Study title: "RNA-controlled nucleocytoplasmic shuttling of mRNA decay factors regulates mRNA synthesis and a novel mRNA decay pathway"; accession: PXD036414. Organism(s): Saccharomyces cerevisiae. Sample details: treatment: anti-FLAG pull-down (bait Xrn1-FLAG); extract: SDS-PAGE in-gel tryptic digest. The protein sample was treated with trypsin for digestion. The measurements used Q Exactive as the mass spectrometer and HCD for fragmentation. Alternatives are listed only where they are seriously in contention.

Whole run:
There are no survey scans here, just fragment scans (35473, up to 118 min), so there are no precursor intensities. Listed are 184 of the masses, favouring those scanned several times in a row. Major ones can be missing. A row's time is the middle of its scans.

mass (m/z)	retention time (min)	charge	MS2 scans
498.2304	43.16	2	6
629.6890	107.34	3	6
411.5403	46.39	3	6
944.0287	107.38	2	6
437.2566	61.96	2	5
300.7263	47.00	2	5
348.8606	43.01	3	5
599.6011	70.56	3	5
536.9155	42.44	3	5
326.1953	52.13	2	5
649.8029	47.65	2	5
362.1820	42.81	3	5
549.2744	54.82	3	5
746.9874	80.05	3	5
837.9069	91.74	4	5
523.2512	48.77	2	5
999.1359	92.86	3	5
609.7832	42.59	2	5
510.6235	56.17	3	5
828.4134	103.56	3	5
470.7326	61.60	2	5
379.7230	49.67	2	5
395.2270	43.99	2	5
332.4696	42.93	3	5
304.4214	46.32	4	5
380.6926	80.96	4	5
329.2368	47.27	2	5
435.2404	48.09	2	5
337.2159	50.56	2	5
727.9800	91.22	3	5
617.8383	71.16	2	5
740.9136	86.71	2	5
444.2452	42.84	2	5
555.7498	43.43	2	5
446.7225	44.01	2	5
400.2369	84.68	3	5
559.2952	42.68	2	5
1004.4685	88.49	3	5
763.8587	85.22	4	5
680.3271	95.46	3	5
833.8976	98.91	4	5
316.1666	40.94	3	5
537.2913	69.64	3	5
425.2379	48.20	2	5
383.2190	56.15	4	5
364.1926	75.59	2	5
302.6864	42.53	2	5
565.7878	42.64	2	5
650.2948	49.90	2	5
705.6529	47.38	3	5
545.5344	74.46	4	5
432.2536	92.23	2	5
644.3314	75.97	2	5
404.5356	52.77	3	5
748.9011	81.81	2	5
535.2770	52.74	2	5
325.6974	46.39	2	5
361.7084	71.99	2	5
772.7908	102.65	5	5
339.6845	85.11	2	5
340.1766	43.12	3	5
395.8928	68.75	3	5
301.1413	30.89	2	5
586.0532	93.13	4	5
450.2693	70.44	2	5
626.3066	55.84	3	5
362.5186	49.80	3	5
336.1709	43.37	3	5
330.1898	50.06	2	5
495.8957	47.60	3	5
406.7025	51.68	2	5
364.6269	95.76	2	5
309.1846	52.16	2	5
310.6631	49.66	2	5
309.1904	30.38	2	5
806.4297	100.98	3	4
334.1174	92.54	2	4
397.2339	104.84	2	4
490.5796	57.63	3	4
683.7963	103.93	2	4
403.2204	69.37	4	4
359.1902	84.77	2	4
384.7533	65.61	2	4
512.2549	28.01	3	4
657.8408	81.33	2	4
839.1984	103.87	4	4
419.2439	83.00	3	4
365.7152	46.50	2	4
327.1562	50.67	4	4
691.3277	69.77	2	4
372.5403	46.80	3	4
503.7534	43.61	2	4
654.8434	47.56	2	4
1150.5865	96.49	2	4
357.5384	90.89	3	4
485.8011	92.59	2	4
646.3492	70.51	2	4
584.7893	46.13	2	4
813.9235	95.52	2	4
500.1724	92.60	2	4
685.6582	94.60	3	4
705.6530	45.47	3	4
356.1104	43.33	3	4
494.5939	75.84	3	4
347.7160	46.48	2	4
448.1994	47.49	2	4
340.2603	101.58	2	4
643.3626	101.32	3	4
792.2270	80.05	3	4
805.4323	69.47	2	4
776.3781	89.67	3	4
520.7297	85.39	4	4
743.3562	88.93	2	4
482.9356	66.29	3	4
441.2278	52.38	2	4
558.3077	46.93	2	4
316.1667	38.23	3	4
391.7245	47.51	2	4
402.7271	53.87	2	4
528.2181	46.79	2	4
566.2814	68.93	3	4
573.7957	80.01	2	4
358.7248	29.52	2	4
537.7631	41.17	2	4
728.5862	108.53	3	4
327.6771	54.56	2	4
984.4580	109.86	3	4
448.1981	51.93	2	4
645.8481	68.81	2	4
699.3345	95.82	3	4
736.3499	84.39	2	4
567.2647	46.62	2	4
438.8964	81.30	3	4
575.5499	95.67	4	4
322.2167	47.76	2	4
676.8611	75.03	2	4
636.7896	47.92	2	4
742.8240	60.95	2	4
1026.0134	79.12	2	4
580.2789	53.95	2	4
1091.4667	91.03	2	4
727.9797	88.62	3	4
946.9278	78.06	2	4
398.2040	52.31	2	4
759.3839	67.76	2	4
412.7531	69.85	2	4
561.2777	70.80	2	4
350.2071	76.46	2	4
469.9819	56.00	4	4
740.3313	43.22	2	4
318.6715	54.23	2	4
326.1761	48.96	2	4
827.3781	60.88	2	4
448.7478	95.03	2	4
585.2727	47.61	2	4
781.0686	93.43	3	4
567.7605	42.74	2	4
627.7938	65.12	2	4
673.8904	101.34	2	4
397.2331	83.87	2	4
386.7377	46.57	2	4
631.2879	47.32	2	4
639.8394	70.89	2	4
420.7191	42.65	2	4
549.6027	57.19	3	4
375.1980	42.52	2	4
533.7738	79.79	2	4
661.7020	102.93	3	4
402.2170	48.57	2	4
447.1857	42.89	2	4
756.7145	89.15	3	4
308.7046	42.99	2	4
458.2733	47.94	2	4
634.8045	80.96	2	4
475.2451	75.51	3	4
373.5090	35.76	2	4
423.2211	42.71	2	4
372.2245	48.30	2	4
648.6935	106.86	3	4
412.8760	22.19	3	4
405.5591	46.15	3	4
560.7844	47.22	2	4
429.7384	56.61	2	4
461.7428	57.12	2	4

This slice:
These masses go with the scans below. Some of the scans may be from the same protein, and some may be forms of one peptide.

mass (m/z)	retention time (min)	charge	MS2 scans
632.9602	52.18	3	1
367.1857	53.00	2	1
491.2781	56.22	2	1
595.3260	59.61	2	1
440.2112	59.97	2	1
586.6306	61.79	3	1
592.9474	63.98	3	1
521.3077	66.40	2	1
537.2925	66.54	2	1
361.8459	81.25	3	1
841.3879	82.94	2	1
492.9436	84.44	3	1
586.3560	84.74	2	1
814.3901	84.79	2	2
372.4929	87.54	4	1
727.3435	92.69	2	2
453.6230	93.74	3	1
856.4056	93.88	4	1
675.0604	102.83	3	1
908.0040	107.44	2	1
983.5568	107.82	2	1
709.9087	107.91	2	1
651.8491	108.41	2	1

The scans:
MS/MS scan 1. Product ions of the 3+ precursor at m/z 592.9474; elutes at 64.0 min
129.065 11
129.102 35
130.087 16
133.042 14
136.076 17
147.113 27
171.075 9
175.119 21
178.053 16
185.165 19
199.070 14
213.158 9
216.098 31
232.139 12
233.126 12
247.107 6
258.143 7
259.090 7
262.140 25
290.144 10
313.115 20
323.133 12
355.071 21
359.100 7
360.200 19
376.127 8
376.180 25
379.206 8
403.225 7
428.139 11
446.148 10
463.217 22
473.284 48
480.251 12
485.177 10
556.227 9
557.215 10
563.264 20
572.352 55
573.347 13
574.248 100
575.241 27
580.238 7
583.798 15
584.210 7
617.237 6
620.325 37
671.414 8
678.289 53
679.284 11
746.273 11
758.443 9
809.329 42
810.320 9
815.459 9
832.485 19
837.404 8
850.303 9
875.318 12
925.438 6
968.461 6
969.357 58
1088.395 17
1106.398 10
Best candidate: KEDDEEESGSVVLQGR
Confidence in the match: firm
Source protein: Pre-mRNA-splicing factor RSE1 (RSE1, Q04693)
What each peak is: y1 at 175.12, y2 at 232.14, y3 at 360.20, y4 at 473.28, y5 at 572.35, y6 at 671.41, y7 at 758.44, y8 at 815.46, b2 at 258.14, b5 at 617.24, b6 at 746.27, b7 at 875.32, b10 at 1106.40, b10-H2O at 1088.40

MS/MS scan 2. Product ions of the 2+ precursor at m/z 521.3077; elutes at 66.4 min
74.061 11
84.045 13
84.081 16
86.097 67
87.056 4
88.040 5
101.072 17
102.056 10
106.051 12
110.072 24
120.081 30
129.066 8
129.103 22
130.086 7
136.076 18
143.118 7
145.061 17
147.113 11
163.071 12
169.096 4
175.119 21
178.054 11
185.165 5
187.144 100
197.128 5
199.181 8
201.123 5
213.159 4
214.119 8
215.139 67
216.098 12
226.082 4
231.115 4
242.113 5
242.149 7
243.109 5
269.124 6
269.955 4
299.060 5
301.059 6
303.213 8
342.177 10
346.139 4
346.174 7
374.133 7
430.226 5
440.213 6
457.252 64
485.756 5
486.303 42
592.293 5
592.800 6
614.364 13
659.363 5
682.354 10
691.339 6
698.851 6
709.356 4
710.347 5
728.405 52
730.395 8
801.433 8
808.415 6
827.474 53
Best candidate: TLVNQPLTR
Confidence in the match: firm
Source protein: Pre-mRNA-splicing factor RSE1 (RSE1, Q04693)
What each peak is: y1 at 175.12, y4 at 486.30, y5 at 614.36, y6 at 728.41, y7 at 827.47, b2 at 215.14, b2-H2O at 197.13, a1 at 74.06, a2 at 187.14, internal LV-CO at 185.17, internal LV at 213.16, internal VN at 214.12, internal NQ at 243.11, internal VNQ at 342.18, immonium Q-NH3 at 84.05, immonium L/I at 86.10, immonium N at 87.06, immonium Q at 101.07

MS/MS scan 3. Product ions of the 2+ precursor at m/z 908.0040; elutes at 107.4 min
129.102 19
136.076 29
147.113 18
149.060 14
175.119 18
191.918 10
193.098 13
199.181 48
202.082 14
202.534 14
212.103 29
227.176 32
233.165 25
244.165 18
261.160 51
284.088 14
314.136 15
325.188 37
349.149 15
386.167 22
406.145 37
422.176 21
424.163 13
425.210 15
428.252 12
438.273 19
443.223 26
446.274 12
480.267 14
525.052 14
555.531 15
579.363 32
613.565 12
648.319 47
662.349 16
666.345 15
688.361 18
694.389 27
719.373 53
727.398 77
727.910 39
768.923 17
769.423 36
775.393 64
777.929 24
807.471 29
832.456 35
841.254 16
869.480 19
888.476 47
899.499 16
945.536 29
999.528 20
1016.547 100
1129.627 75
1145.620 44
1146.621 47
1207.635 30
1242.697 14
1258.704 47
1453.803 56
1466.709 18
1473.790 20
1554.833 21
Best candidate: IFTPNLLQISAAELER
Confidence in the match: firm
Source protein: SWI/SNF chromatin-remodeling complex subunit SNF5 (SNF5, P18480)
What each peak is: y1 at 175.12, y6 at 688.36, y7 at 775.39, y8 at 888.48, y9 at 1016.55, y10 at 1129.63, y11 at 1242.70, y13 at 1453.80, y13++ at 727.40, y14 at 1554.83, y14++ at 777.93, b2 at 261.16, y9-NH3 at 999.53, y14-H2O++ at 768.92, y14-NH3++ at 769.42, a2 at 233.17, p-NH3++ at 899.50, internal PNL at 325.19, internal PNLL at 438.27

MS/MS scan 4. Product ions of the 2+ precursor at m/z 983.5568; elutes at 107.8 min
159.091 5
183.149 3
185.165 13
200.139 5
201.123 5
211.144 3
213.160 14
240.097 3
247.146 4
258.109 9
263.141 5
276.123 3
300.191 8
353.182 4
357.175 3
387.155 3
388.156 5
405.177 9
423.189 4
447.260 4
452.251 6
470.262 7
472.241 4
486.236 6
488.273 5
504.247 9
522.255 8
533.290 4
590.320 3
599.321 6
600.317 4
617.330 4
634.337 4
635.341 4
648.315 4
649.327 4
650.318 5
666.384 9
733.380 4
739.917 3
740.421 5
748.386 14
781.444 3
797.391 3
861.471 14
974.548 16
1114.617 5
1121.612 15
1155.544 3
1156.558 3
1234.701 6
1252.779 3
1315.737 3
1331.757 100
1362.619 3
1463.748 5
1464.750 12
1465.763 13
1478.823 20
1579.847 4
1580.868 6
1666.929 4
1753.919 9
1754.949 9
Best candidate: VISSTFPLFLINTSEVAK
Confidence in the match: good
Source protein: DNA repair/transcription protein MET18/MMS19 (MET18, P40469)
What each peak is: y5 at 533.29, y6 at 634.34, y7 at 748.39, y8 at 861.47, y9 at 974.55, y10 at 1121.61, y11 at 1234.70, y12 at 1331.76, y12++ at 666.38, y13 at 1478.82, y13++ at 739.92, y14 at 1579.85, y15 at 1666.93, y16 at 1753.92, b2 at 213.16, b3 at 300.19, b5 at 488.27, b6 at 635.34, y2-H2O at 200.14, y2-NH3 at 201.12, y14-H2O++ at 781.44, b5-H2O at 470.26, b6-H2O at 617.33, b12-NH3 at 1315.74, a2 at 185.17, internal PL-CO at 183.15, internal PL at 211.14, internal SSTF at 423.19, y13++ iso1 at 740.42

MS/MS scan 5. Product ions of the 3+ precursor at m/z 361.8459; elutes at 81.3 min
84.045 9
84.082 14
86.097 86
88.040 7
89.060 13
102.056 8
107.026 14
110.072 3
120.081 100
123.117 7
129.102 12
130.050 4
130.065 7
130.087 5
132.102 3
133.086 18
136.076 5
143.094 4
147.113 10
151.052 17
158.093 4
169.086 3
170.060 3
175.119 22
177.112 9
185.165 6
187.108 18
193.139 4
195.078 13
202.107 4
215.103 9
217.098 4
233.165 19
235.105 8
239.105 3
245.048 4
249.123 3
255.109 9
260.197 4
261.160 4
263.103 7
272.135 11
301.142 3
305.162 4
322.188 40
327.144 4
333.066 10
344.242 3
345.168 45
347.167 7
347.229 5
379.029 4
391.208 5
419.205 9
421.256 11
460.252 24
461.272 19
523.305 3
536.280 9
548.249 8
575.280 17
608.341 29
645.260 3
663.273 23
Best candidate: DRFEDVFR
Confidence in the match: firm
Source protein: Protein SEY1 (SEY1, Q99287)
What each peak is: y1 at 175.12, y2 at 322.19, y3 at 421.26, y4 at 536.28, b2 at 272.14, b3 at 419.21, b4 at 548.25, b5 at 663.27, y1-NH3 at 158.09, y2-NH3 at 305.16, b2-NH3 at 255.11, b5-H2O at 645.26, a1 at 88.04, a3 at 391.21, immonium E-H2O at 84.05, immonium E at 102.06, immonium F at 120.08

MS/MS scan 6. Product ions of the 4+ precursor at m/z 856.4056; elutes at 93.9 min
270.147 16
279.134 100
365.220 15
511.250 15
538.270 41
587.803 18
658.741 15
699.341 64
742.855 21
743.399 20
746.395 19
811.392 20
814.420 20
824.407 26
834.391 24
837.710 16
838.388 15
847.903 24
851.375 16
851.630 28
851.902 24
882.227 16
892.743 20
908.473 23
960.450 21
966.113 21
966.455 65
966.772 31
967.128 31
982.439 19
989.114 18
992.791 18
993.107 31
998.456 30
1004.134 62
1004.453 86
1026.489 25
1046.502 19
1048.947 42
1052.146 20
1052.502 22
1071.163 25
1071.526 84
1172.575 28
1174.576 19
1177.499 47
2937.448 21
Best candidate: no peptide assigned

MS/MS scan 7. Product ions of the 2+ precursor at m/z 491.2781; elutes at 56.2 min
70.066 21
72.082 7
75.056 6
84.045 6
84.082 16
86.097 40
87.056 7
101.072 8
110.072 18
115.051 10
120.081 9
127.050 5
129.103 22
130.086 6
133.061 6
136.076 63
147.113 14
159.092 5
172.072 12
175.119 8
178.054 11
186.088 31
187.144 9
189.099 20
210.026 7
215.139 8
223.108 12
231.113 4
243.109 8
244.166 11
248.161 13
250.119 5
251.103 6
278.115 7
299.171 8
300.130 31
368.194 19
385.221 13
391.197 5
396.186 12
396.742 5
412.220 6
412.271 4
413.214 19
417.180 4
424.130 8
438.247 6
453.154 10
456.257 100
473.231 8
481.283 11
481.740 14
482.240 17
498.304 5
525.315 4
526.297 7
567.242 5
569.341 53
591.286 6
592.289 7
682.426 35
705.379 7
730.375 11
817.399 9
Best candidate: RAVEIHEK
Confidence in the match: fair
Source protein: Clathrin light chain (CLC1, P17891), if the peptide is right
What each peak is: y1 at 147.11, y3 at 413.21, y4 at 526.30, b4 at 456.26, b5 at 569.34, y1-H2O at 129.10, y1-NH3 at 130.09, y3-NH3 at 396.19, b4-H2O at 438.25, immonium V at 72.08, immonium E-H2O at 84.05, immonium K-NH3 at 84.08, immonium L/I at 86.10, immonium H at 110.07

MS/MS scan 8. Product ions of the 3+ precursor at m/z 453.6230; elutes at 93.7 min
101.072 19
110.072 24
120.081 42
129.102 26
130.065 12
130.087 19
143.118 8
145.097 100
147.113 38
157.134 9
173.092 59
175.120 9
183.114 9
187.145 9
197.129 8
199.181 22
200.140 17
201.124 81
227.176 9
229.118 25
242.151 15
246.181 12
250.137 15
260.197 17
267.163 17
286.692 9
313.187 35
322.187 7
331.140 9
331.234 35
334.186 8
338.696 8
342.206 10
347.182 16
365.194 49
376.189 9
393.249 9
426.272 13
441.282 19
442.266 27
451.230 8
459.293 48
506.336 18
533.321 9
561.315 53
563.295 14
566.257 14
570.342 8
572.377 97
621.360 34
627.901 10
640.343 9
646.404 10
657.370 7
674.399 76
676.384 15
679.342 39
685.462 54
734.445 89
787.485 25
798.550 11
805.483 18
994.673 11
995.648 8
Best candidate: NIHPVIIIQALK
Confidence in the match: firm
Source protein: T-complex protein 1 subunit gamma (CCT3, P39077)
What each peak is: y1 at 147.11, y2 at 260.20, y3 at 331.23, y4 at 459.29, y5 at 572.38, y5++ at 286.69, y6 at 685.46, y7 at 798.55, y9 at 994.67, b3 at 365.19, b5 at 561.32, b6 at 674.40, b7 at 787.49, y1-H2O at 129.10, y1-NH3 at 130.09, y4-H2O at 441.28, y4-NH3 at 442.27, b3-H2O at 347.18, b6-NH3 at 657.37, a2 at 200.14, a5 at 533.32, a6 at 646.40, internal PV at 197.13, internal II-CO at 199.18, internal II at 227.18, internal IQ at 242.15, internal IQA at 313.19, internal HPV at 334.19, internal IIQA at 426.27, immonium Q at 101.07, immonium H at 110.07
Likely co-fragmented peptide: TALDLFVK, 2+, precursor 453.77. Ions: b2 at 173.09, y2 at 246.18, y3 at 393.25, y4 at 506.34, y5 at 621.36, y6 at 734.45, y7 at 805.48

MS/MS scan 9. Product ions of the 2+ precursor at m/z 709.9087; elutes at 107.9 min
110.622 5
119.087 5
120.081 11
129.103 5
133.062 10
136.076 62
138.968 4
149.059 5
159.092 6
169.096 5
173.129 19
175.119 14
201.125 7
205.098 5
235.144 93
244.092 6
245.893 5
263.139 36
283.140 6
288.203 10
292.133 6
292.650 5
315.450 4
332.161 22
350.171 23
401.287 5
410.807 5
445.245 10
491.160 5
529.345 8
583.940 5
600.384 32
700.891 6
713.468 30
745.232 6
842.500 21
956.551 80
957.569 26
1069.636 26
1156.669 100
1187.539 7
Best candidate: YVSINEIAQLLR
Confidence in the match: good
Source protein: DNA repair/transcription protein MET18/MMS19 (MET18, P40469)
What each peak is: y1 at 175.12, y2 at 288.20, y3 at 401.29, y4 at 529.35, y5 at 600.38, y6 at 713.47, y8 at 956.55, y9 at 1069.64, y10 at 1156.67, b2 at 263.14, b3 at 350.17, b3-H2O at 332.16, b4-H2O at 445.25, a2 at 235.14, p-H2O++ at 700.89, internal SI-CO at 173.13, internal SI at 201.13, internal NE at 244.09, immonium Y at 136.08

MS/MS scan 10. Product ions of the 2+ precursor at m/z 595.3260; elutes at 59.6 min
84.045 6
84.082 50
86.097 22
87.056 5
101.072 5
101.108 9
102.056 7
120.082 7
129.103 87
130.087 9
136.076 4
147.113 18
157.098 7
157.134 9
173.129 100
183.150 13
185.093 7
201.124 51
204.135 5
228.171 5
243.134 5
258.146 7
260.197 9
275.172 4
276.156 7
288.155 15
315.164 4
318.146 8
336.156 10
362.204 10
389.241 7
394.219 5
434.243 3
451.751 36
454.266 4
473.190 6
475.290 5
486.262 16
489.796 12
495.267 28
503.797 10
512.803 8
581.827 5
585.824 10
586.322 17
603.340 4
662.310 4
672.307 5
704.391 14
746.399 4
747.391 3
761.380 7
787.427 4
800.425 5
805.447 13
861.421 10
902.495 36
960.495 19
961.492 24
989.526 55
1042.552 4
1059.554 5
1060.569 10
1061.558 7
Best candidate: TVSPTTQISAGK
Confidence in the match: firm
Source protein: PAB1-binding protein 1 (PBP1, P53297)
What each peak is: y1 at 147.11, y2 at 204.14, y3 at 275.17, y4 at 362.20, y5 at 475.29, y6 at 603.34, y7 at 704.39, y8 at 805.45, y9 at 902.50, y9++ at 451.75, y10 at 989.53, y10++ at 495.27, b2 at 201.12, b3 at 288.16, y1-H2O at 129.10, y1-NH3 at 130.09, y3-NH3 at 258.15, y8-H2O at 787.43, y8-H2O++ at 394.22, a2 at 173.13, p-H2O++ at 586.32, internal SP-CO at 157.10, internal SP at 185.09, immonium Q-NH3 at 84.05, immonium K-NH3 at 84.08, immonium L/I at 86.10, immonium Q at 101.07, immonium K at 101.11
Likely co-fragmented peptide: KVVDEEVIEK, 2+, precursor 594.33. Ions: b2 at 228.17, y2 at 276.16, y3 at 389.24, y6 at 746.40, y7 at 861.42, y8 at 960.50, y9 at 1059.55

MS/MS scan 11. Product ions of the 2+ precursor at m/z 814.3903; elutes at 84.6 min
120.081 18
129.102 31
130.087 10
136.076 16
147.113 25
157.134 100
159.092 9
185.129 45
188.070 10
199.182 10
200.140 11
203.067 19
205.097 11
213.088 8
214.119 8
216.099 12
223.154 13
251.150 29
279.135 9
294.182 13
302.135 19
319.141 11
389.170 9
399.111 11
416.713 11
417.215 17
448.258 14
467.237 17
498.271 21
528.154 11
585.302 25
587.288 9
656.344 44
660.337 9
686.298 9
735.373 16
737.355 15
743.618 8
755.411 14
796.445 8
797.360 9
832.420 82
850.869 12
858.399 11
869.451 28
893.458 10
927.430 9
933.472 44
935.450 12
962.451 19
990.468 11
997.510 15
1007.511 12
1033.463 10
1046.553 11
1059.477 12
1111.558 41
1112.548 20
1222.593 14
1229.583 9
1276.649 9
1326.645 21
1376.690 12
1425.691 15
Best candidate: SDVSQNQNVASGFFK
Confidence in the match: firm
Source protein: Serine/threonine-protein kinase KSP1 (KSP1, P38691)
What each peak is: y1 at 147.11, y2 at 294.18, y4 at 498.27, y5 at 585.30, y6 at 656.34, y7 at 755.41, y8 at 869.45, y9 at 997.51, y10 at 1111.56, y12 at 1326.65, b2 at 203.07, b3 at 302.14, b4 at 389.17, y1-H2O at 129.10, y1-NH3 at 130.09, y11-NH3 at 1222.59, internal ASG at 216.10, immonium F at 120.08

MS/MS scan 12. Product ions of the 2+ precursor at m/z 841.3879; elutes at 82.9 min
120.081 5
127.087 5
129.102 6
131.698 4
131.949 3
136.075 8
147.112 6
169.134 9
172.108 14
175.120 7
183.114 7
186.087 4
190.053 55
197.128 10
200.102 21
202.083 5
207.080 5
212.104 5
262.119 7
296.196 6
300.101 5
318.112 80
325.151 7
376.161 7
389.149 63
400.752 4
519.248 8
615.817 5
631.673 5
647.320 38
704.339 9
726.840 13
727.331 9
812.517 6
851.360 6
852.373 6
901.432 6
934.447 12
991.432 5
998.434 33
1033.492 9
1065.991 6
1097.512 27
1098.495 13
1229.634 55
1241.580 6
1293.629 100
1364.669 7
Best candidate: [+42.0106]-M[+15.9949]QAPVVFM[+15.9949]NASQER
Confidence in the match: firm
Source protein: T-complex protein 1 subunit gamma (CCT3, P39077)
What each peak is: y1 at 175.12, y4 at 519.25, y6 at 704.34, y7 at 851.36, y8 at 998.43, y9 at 1097.51, y11 at 1293.63, y11++ at 647.32, y12 at 1364.67, b1 at 190.05, b2 at 318.11, b3 at 389.15, y11-CH4SO at 1229.63, b2-H2O at 300.10, b3-CH4SO at 325.15, internal PV-CO at 169.13, internal QA-CO at 172.11, internal NA at 186.09, internal PV at 197.13, internal QA at 200.10, internal PVV at 296.20, immonium F at 120.08

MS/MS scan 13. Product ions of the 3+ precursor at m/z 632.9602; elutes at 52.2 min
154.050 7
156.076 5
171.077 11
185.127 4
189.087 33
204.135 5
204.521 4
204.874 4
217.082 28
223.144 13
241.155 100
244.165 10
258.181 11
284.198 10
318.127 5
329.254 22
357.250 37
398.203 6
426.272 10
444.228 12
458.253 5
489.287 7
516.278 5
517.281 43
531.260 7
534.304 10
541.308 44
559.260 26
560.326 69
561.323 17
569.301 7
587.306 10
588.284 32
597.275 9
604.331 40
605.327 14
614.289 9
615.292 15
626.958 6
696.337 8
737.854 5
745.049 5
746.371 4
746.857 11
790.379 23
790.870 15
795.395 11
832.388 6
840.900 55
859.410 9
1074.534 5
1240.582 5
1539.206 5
Best candidate: SETSTTDTSKDDLSANPK
Confidence in the match: good
Source protein: Sphingoid long chain base kinase 5 (LCB5, Q06147)
What each peak is: y2 at 244.17, y5 at 516.28, y8 at 859.41, y10 at 1074.53, y13++ at 696.34, y14++ at 746.86, y15++ at 790.38, y16++ at 840.90, b2 at 217.08, b3 at 318.13, y14-H2O++ at 737.85, y16-NH3++ at 832.39, a2 at 189.09, p-H2O+++ at 626.96

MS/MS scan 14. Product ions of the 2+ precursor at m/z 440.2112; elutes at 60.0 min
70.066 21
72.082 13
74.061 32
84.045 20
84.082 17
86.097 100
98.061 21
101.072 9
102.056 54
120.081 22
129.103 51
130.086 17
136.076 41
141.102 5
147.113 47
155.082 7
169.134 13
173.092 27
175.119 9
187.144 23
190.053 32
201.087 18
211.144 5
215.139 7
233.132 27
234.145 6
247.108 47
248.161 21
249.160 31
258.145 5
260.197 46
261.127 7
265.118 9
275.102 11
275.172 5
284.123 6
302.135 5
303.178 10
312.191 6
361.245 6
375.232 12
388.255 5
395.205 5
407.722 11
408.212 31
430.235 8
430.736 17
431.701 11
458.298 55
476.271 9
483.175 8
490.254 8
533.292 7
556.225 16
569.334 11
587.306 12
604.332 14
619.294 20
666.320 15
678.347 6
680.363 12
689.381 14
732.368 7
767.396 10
Best candidate: M[+15.9949]LEDDIK
Confidence in the match: firm
Source protein: Translation initiation factor RLI1 (RLI1, Q03195)
What each peak is: y1 at 147.11, y2 at 260.20, y4 at 490.25, y5 at 619.29, b2 at 261.13, y1-H2O at 129.10, y1-NH3 at 130.09, b5-CH4SO at 556.23, a2 at 233.13, p-CH4SO++ at 408.21, p-NH3++ at 431.70, immonium E-H2O at 84.05, immonium K-NH3 at 84.08, immonium L/I at 86.10, immonium E at 102.06

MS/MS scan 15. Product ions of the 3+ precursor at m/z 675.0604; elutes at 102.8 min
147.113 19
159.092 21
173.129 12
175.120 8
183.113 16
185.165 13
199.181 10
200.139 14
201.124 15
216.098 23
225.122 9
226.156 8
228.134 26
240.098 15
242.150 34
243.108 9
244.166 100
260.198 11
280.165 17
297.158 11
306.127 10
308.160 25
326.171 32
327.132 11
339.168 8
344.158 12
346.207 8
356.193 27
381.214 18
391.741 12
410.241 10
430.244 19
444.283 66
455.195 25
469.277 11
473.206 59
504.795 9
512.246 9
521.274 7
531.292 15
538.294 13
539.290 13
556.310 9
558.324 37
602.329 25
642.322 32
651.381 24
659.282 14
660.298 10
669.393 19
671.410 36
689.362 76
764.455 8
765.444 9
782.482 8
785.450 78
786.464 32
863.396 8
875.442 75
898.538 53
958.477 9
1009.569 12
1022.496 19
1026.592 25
Best candidate: LQNLSILSQQLNLNPSIK
Confidence in the match: firm
Source protein: Pre-mRNA-splicing factor RSE1 (RSE1, Q04693)
What each peak is: y1 at 147.11, y2 at 260.20, y4 at 444.28, y5 at 558.32, y6 at 671.41, y7 at 785.45, y8 at 898.54, y9 at 1026.59, b2 at 242.15, b3 at 356.19, b4 at 469.28, b5 at 556.31, b6 at 669.39, b7 at 782.48, y9-NH3 at 1009.57, y9-H2O++ at 504.80, b2-NH3 at 225.12, b3-NH3 at 339.17, b5-H2O at 538.29, b6-H2O at 651.38, b7-NH3 at 765.44, internal SQQ at 344.16

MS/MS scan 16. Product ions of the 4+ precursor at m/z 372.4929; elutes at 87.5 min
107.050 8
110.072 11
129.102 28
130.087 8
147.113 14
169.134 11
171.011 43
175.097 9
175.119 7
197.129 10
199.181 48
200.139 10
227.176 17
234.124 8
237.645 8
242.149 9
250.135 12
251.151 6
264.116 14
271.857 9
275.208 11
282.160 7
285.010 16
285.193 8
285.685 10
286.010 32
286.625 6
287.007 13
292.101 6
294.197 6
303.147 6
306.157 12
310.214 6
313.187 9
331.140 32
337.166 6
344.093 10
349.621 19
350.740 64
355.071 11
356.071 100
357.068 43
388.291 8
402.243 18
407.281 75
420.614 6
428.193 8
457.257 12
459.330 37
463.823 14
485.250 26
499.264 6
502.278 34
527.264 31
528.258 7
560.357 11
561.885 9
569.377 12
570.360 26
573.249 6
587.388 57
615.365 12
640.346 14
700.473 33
Against scan 8, the neutral mass is about 128.10 Da heavier. The peaks in common include scan 8's y1. Shifted by that mass, divided by the ion's charge: that scan's y2 to 388.29 (y3 here), y3 to 459.33 (y4 here), y4 to 587.39 (y5 here), y5 to 700.47 (y6 here), y5++ to 350.74 (y6++ here).
Best candidate: NIHPVIIIQALKK
Confidence in the match: firm
Source protein: T-complex protein 1 subunit gamma (CCT3, P39077)
What each peak is: y1 at 147.11, y2 at 275.21, y3 at 388.29, y4 at 459.33, y5 at 587.39, y5++ at 294.20, y6 at 700.47, y6++ at 350.74, y7++ at 407.28, y7+++ at 271.86, y8++ at 463.82, y10++ at 561.89, y11+++ at 420.61, y1-H2O at 129.10, y1-NH3 at 130.09, y5-NH3 at 570.36, y5-NH3++ at 285.69, a2 at 200.14, internal PVI at 310.21, internal IQA at 313.19, immonium H at 110.07

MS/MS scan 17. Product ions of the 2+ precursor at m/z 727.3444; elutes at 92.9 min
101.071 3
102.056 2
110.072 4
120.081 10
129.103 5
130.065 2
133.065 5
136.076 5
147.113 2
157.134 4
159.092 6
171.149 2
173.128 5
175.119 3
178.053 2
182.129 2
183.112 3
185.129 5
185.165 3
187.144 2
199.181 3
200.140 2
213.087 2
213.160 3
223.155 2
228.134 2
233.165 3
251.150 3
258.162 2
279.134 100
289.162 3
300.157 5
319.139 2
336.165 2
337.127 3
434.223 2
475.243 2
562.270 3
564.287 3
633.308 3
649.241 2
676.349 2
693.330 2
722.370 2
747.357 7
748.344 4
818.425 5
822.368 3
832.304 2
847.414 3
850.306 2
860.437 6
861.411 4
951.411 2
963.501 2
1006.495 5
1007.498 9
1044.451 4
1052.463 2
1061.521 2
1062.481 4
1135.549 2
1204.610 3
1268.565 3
Best candidate: unidentified

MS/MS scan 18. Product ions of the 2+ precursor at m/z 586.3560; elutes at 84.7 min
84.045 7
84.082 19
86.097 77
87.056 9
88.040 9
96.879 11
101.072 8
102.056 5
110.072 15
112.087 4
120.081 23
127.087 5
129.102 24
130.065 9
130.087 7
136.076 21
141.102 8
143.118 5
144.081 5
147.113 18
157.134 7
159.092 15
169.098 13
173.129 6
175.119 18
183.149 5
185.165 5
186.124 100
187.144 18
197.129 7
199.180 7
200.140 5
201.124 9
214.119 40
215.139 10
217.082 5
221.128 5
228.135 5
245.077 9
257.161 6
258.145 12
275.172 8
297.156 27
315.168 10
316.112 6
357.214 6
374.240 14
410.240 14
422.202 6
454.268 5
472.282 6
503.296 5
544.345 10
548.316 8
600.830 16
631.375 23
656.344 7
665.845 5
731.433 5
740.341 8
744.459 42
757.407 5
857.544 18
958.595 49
Best candidate: NVTIISGIVQK
Confidence in the match: firm
Source protein: Pre-mRNA-splicing factor RSE1 (RSE1, Q04693)
What each peak is: y1 at 147.11, y2 at 275.17, y3 at 374.24, y5 at 544.35, y6 at 631.38, y7 at 744.46, y8 at 857.54, y9 at 958.60, b2 at 214.12, b3 at 315.17, y1-H2O at 129.10, y1-NH3 at 130.09, y2-H2O at 257.16, y2-NH3 at 258.15, y3-NH3 at 357.21, b3-H2O at 297.16, b4-H2O at 410.24, a1 at 87.06, a2 at 186.12, internal VT-CO at 173.13, internal TI-CO at 187.14, internal TI-H2O at 197.13, internal VQ-CO at 200.14, internal VT at 201.12, internal TI at 215.14, internal VQ at 228.14, immonium Q-NH3 at 84.05, immonium K-NH3 at 84.08, immonium L/I at 86.10, immonium Q at 101.07

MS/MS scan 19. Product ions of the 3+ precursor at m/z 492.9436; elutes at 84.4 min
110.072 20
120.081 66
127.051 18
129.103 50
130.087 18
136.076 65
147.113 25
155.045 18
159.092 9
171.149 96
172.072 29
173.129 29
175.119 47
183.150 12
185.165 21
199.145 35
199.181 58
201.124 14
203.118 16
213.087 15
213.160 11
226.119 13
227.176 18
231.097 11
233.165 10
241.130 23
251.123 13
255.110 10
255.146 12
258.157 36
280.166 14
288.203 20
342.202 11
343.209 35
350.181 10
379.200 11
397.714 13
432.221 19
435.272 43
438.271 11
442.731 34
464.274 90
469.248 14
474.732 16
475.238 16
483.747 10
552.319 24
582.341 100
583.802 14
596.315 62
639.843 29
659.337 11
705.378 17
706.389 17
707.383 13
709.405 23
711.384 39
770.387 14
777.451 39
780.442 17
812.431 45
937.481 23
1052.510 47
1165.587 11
Best candidate: VVLLDC[+57.0215]PLEYKK
Confidence in the match: firm
Source protein: T-complex protein 1 subunit gamma (CCT3, P39077)
What each peak is: y1 at 147.11, y3 at 438.27, y6 at 777.45, y7 at 937.48, y7++ at 469.25, y8 at 1052.51, y9 at 1165.59, y10++ at 639.84, b2 at 199.15, y1-H2O at 129.10, y1-NH3 at 130.09, a2 at 171.15, internal LLD at 342.20, immonium Y at 136.08

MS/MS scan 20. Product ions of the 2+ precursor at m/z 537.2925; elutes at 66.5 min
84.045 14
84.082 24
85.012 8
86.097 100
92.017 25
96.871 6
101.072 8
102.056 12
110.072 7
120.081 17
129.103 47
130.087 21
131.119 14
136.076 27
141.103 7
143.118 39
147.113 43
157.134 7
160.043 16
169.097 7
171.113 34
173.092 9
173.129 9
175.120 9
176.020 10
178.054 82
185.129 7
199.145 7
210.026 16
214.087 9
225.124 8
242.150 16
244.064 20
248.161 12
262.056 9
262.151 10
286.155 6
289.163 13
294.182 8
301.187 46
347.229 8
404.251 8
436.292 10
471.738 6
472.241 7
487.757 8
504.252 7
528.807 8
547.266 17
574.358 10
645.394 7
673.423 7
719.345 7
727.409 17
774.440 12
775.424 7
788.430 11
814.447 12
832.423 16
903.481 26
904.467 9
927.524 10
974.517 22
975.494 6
Best candidate: VAEEQLSGIK
Confidence in the match: good
Source protein: ATP-dependent permease MDL2, mitochondrial (MDL2, P33311)
What each peak is: y1 at 147.11, y4 at 404.25, y6 at 645.39, y7 at 774.44, y8 at 903.48, y9 at 974.52, y9++ at 487.76, b2 at 171.11, y1-H2O at 129.10, y1-NH3 at 130.09, a2 at 143.12, immonium E-H2O at 84.05, immonium K-NH3 at 84.08, immonium L/I at 86.10, immonium Q at 101.07, immonium E at 102.06

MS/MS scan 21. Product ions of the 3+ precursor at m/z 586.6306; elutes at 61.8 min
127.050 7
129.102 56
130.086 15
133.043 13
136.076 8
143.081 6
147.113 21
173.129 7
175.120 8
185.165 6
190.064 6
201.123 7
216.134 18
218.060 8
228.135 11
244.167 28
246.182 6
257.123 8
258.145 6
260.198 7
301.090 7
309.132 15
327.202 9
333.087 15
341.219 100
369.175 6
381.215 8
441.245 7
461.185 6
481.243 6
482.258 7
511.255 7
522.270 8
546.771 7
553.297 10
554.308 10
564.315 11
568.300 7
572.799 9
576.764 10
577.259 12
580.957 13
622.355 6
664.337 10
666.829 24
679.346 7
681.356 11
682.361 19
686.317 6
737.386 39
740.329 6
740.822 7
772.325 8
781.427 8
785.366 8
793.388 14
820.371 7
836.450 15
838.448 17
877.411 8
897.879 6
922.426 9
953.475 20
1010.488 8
Best candidate: [-17.0265]-QVSKPVDVENDAAM[+15.9949]KK
Confidence in the match: firm
Source protein: T-complex protein 1 subunit gamma (CCT3, P39077)
What each peak is: y1 at 147.11, y5 at 564.32, y6 at 679.35, y7 at 793.39, y8 at 922.43, y9++ at 511.26, y12++ at 666.83, b6 at 622.36, b7 at 737.39, b8 at 836.45, y1-H2O at 129.10, y1-NH3 at 130.09, p-NH3+++ at 580.96
Likely co-fragmented peptide: C[+57.0215]GDGVQATSFK, 2+, precursor 585.27. Ions: b2 at 218.06, b3 at 333.09, y3 at 381.22, y4 at 482.26, y5 at 553.30, y6 at 681.36

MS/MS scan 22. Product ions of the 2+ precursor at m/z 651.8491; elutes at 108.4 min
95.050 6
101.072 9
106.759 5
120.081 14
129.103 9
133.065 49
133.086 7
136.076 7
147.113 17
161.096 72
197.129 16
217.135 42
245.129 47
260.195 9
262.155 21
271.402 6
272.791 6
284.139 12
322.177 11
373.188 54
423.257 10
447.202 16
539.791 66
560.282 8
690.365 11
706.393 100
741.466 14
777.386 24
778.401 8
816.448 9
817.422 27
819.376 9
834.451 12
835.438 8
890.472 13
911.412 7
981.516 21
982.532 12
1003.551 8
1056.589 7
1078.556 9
Best candidate: [-17.0265]-QIPFQPWYLK
Confidence in the match: firm
Source protein: Transmembrane 9 superfamily member 1 (EMP70, P32802)
What each peak is: y1 at 147.11, y2 at 260.20, y3 at 423.26, y5 at 706.39, y6 at 834.45, y7 at 981.52, y8 at 1078.56, y8++ at 539.79, b3 at 322.18, y1-H2O at 129.10, y6-NH3 at 817.42, a2 at 197.13, internal PFQ at 373.19, internal PWY at 447.20, internal PWYL at 560.28, immonium Q at 101.07, immonium F at 120.08, immonium Y at 136.08

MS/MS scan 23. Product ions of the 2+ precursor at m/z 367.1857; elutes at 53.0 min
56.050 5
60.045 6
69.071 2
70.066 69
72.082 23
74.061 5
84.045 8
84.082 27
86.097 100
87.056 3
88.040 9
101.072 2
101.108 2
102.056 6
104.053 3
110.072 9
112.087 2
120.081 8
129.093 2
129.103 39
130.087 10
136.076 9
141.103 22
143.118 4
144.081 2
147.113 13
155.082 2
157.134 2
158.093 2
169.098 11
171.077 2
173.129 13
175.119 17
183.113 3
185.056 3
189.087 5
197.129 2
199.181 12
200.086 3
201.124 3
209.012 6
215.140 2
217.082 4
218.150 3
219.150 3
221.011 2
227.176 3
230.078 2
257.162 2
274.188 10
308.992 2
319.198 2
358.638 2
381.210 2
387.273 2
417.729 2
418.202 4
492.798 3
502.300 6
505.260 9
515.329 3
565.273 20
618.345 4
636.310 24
Best candidate: none found

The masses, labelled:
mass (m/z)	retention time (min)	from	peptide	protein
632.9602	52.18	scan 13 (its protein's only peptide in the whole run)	SETSTTDTSKDDLSANPK	LCB5 (rests on one peptide)
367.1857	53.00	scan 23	unlabelled	-
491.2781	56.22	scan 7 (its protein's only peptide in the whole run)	RAVEIHEK (uncertain)	CLC1, if the peptide is right (rests on one peptide)
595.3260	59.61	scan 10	TVSPTTQISAGK	PBP1
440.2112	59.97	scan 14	M[+15.9949]LEDDIK	RLI1
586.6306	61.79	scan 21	[-17.0265]-QVSKPVDVENDAAM[+15.9949]KK	CCT3
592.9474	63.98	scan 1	KEDDEEESGSVVLQGR	RSE1
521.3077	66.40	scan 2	TLVNQPLTR	RSE1
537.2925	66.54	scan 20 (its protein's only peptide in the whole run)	VAEEQLSGIK	MDL2 (rests on one peptide)
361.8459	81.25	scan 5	DRFEDVFR	SEY1
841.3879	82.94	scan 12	[+42.0106]-M[+15.9949]QAPVVFM[+15.9949]NASQER	CCT3
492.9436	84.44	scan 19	VVLLDC[+57.0215]PLEYKK	CCT3
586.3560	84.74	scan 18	NVTIISGIVQK	RSE1
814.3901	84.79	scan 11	SDVSQNQNVASGFFK	KSP1
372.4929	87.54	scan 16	NIHPVIIIQALKK	CCT3
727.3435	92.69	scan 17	unlabelled	-
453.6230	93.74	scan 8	NIHPVIIIQALK	CCT3
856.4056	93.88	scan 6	unlabelled	-
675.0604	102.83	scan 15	LQNLSILSQQLNLNPSIK	RSE1
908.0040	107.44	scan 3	IFTPNLLQISAAELER	SNF5
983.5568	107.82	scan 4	VISSTFPLFLINTSEVAK	MET18
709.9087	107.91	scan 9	YVSINEIAQLLR	MET18
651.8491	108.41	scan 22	[-17.0265]-QIPFQPWYLK	EMP70

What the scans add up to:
- Scans 1, 2, 15 and 18: 4 peptides of Pre-mRNA-splicing factor RSE1 (RSE1, Q04693). These scans cover residues 173-181, 362-372, 472-489 and 1269-1284 of its 1361 residues.
- Scans 4 and 9: 2 peptides of DNA repair/transcription protein MET18/MMS19 (MET18, P40469). These scans cover residues 117-128 and 405-422 of its 1032 residues.
- Scans 8, 12, 16, 19 and 21: 5 peptides of T-complex protein 1 subunit gamma (CCT3, P39077). These scans cover residues 1-14, 115-127, 138-153 and 243-254 of its 534 residues.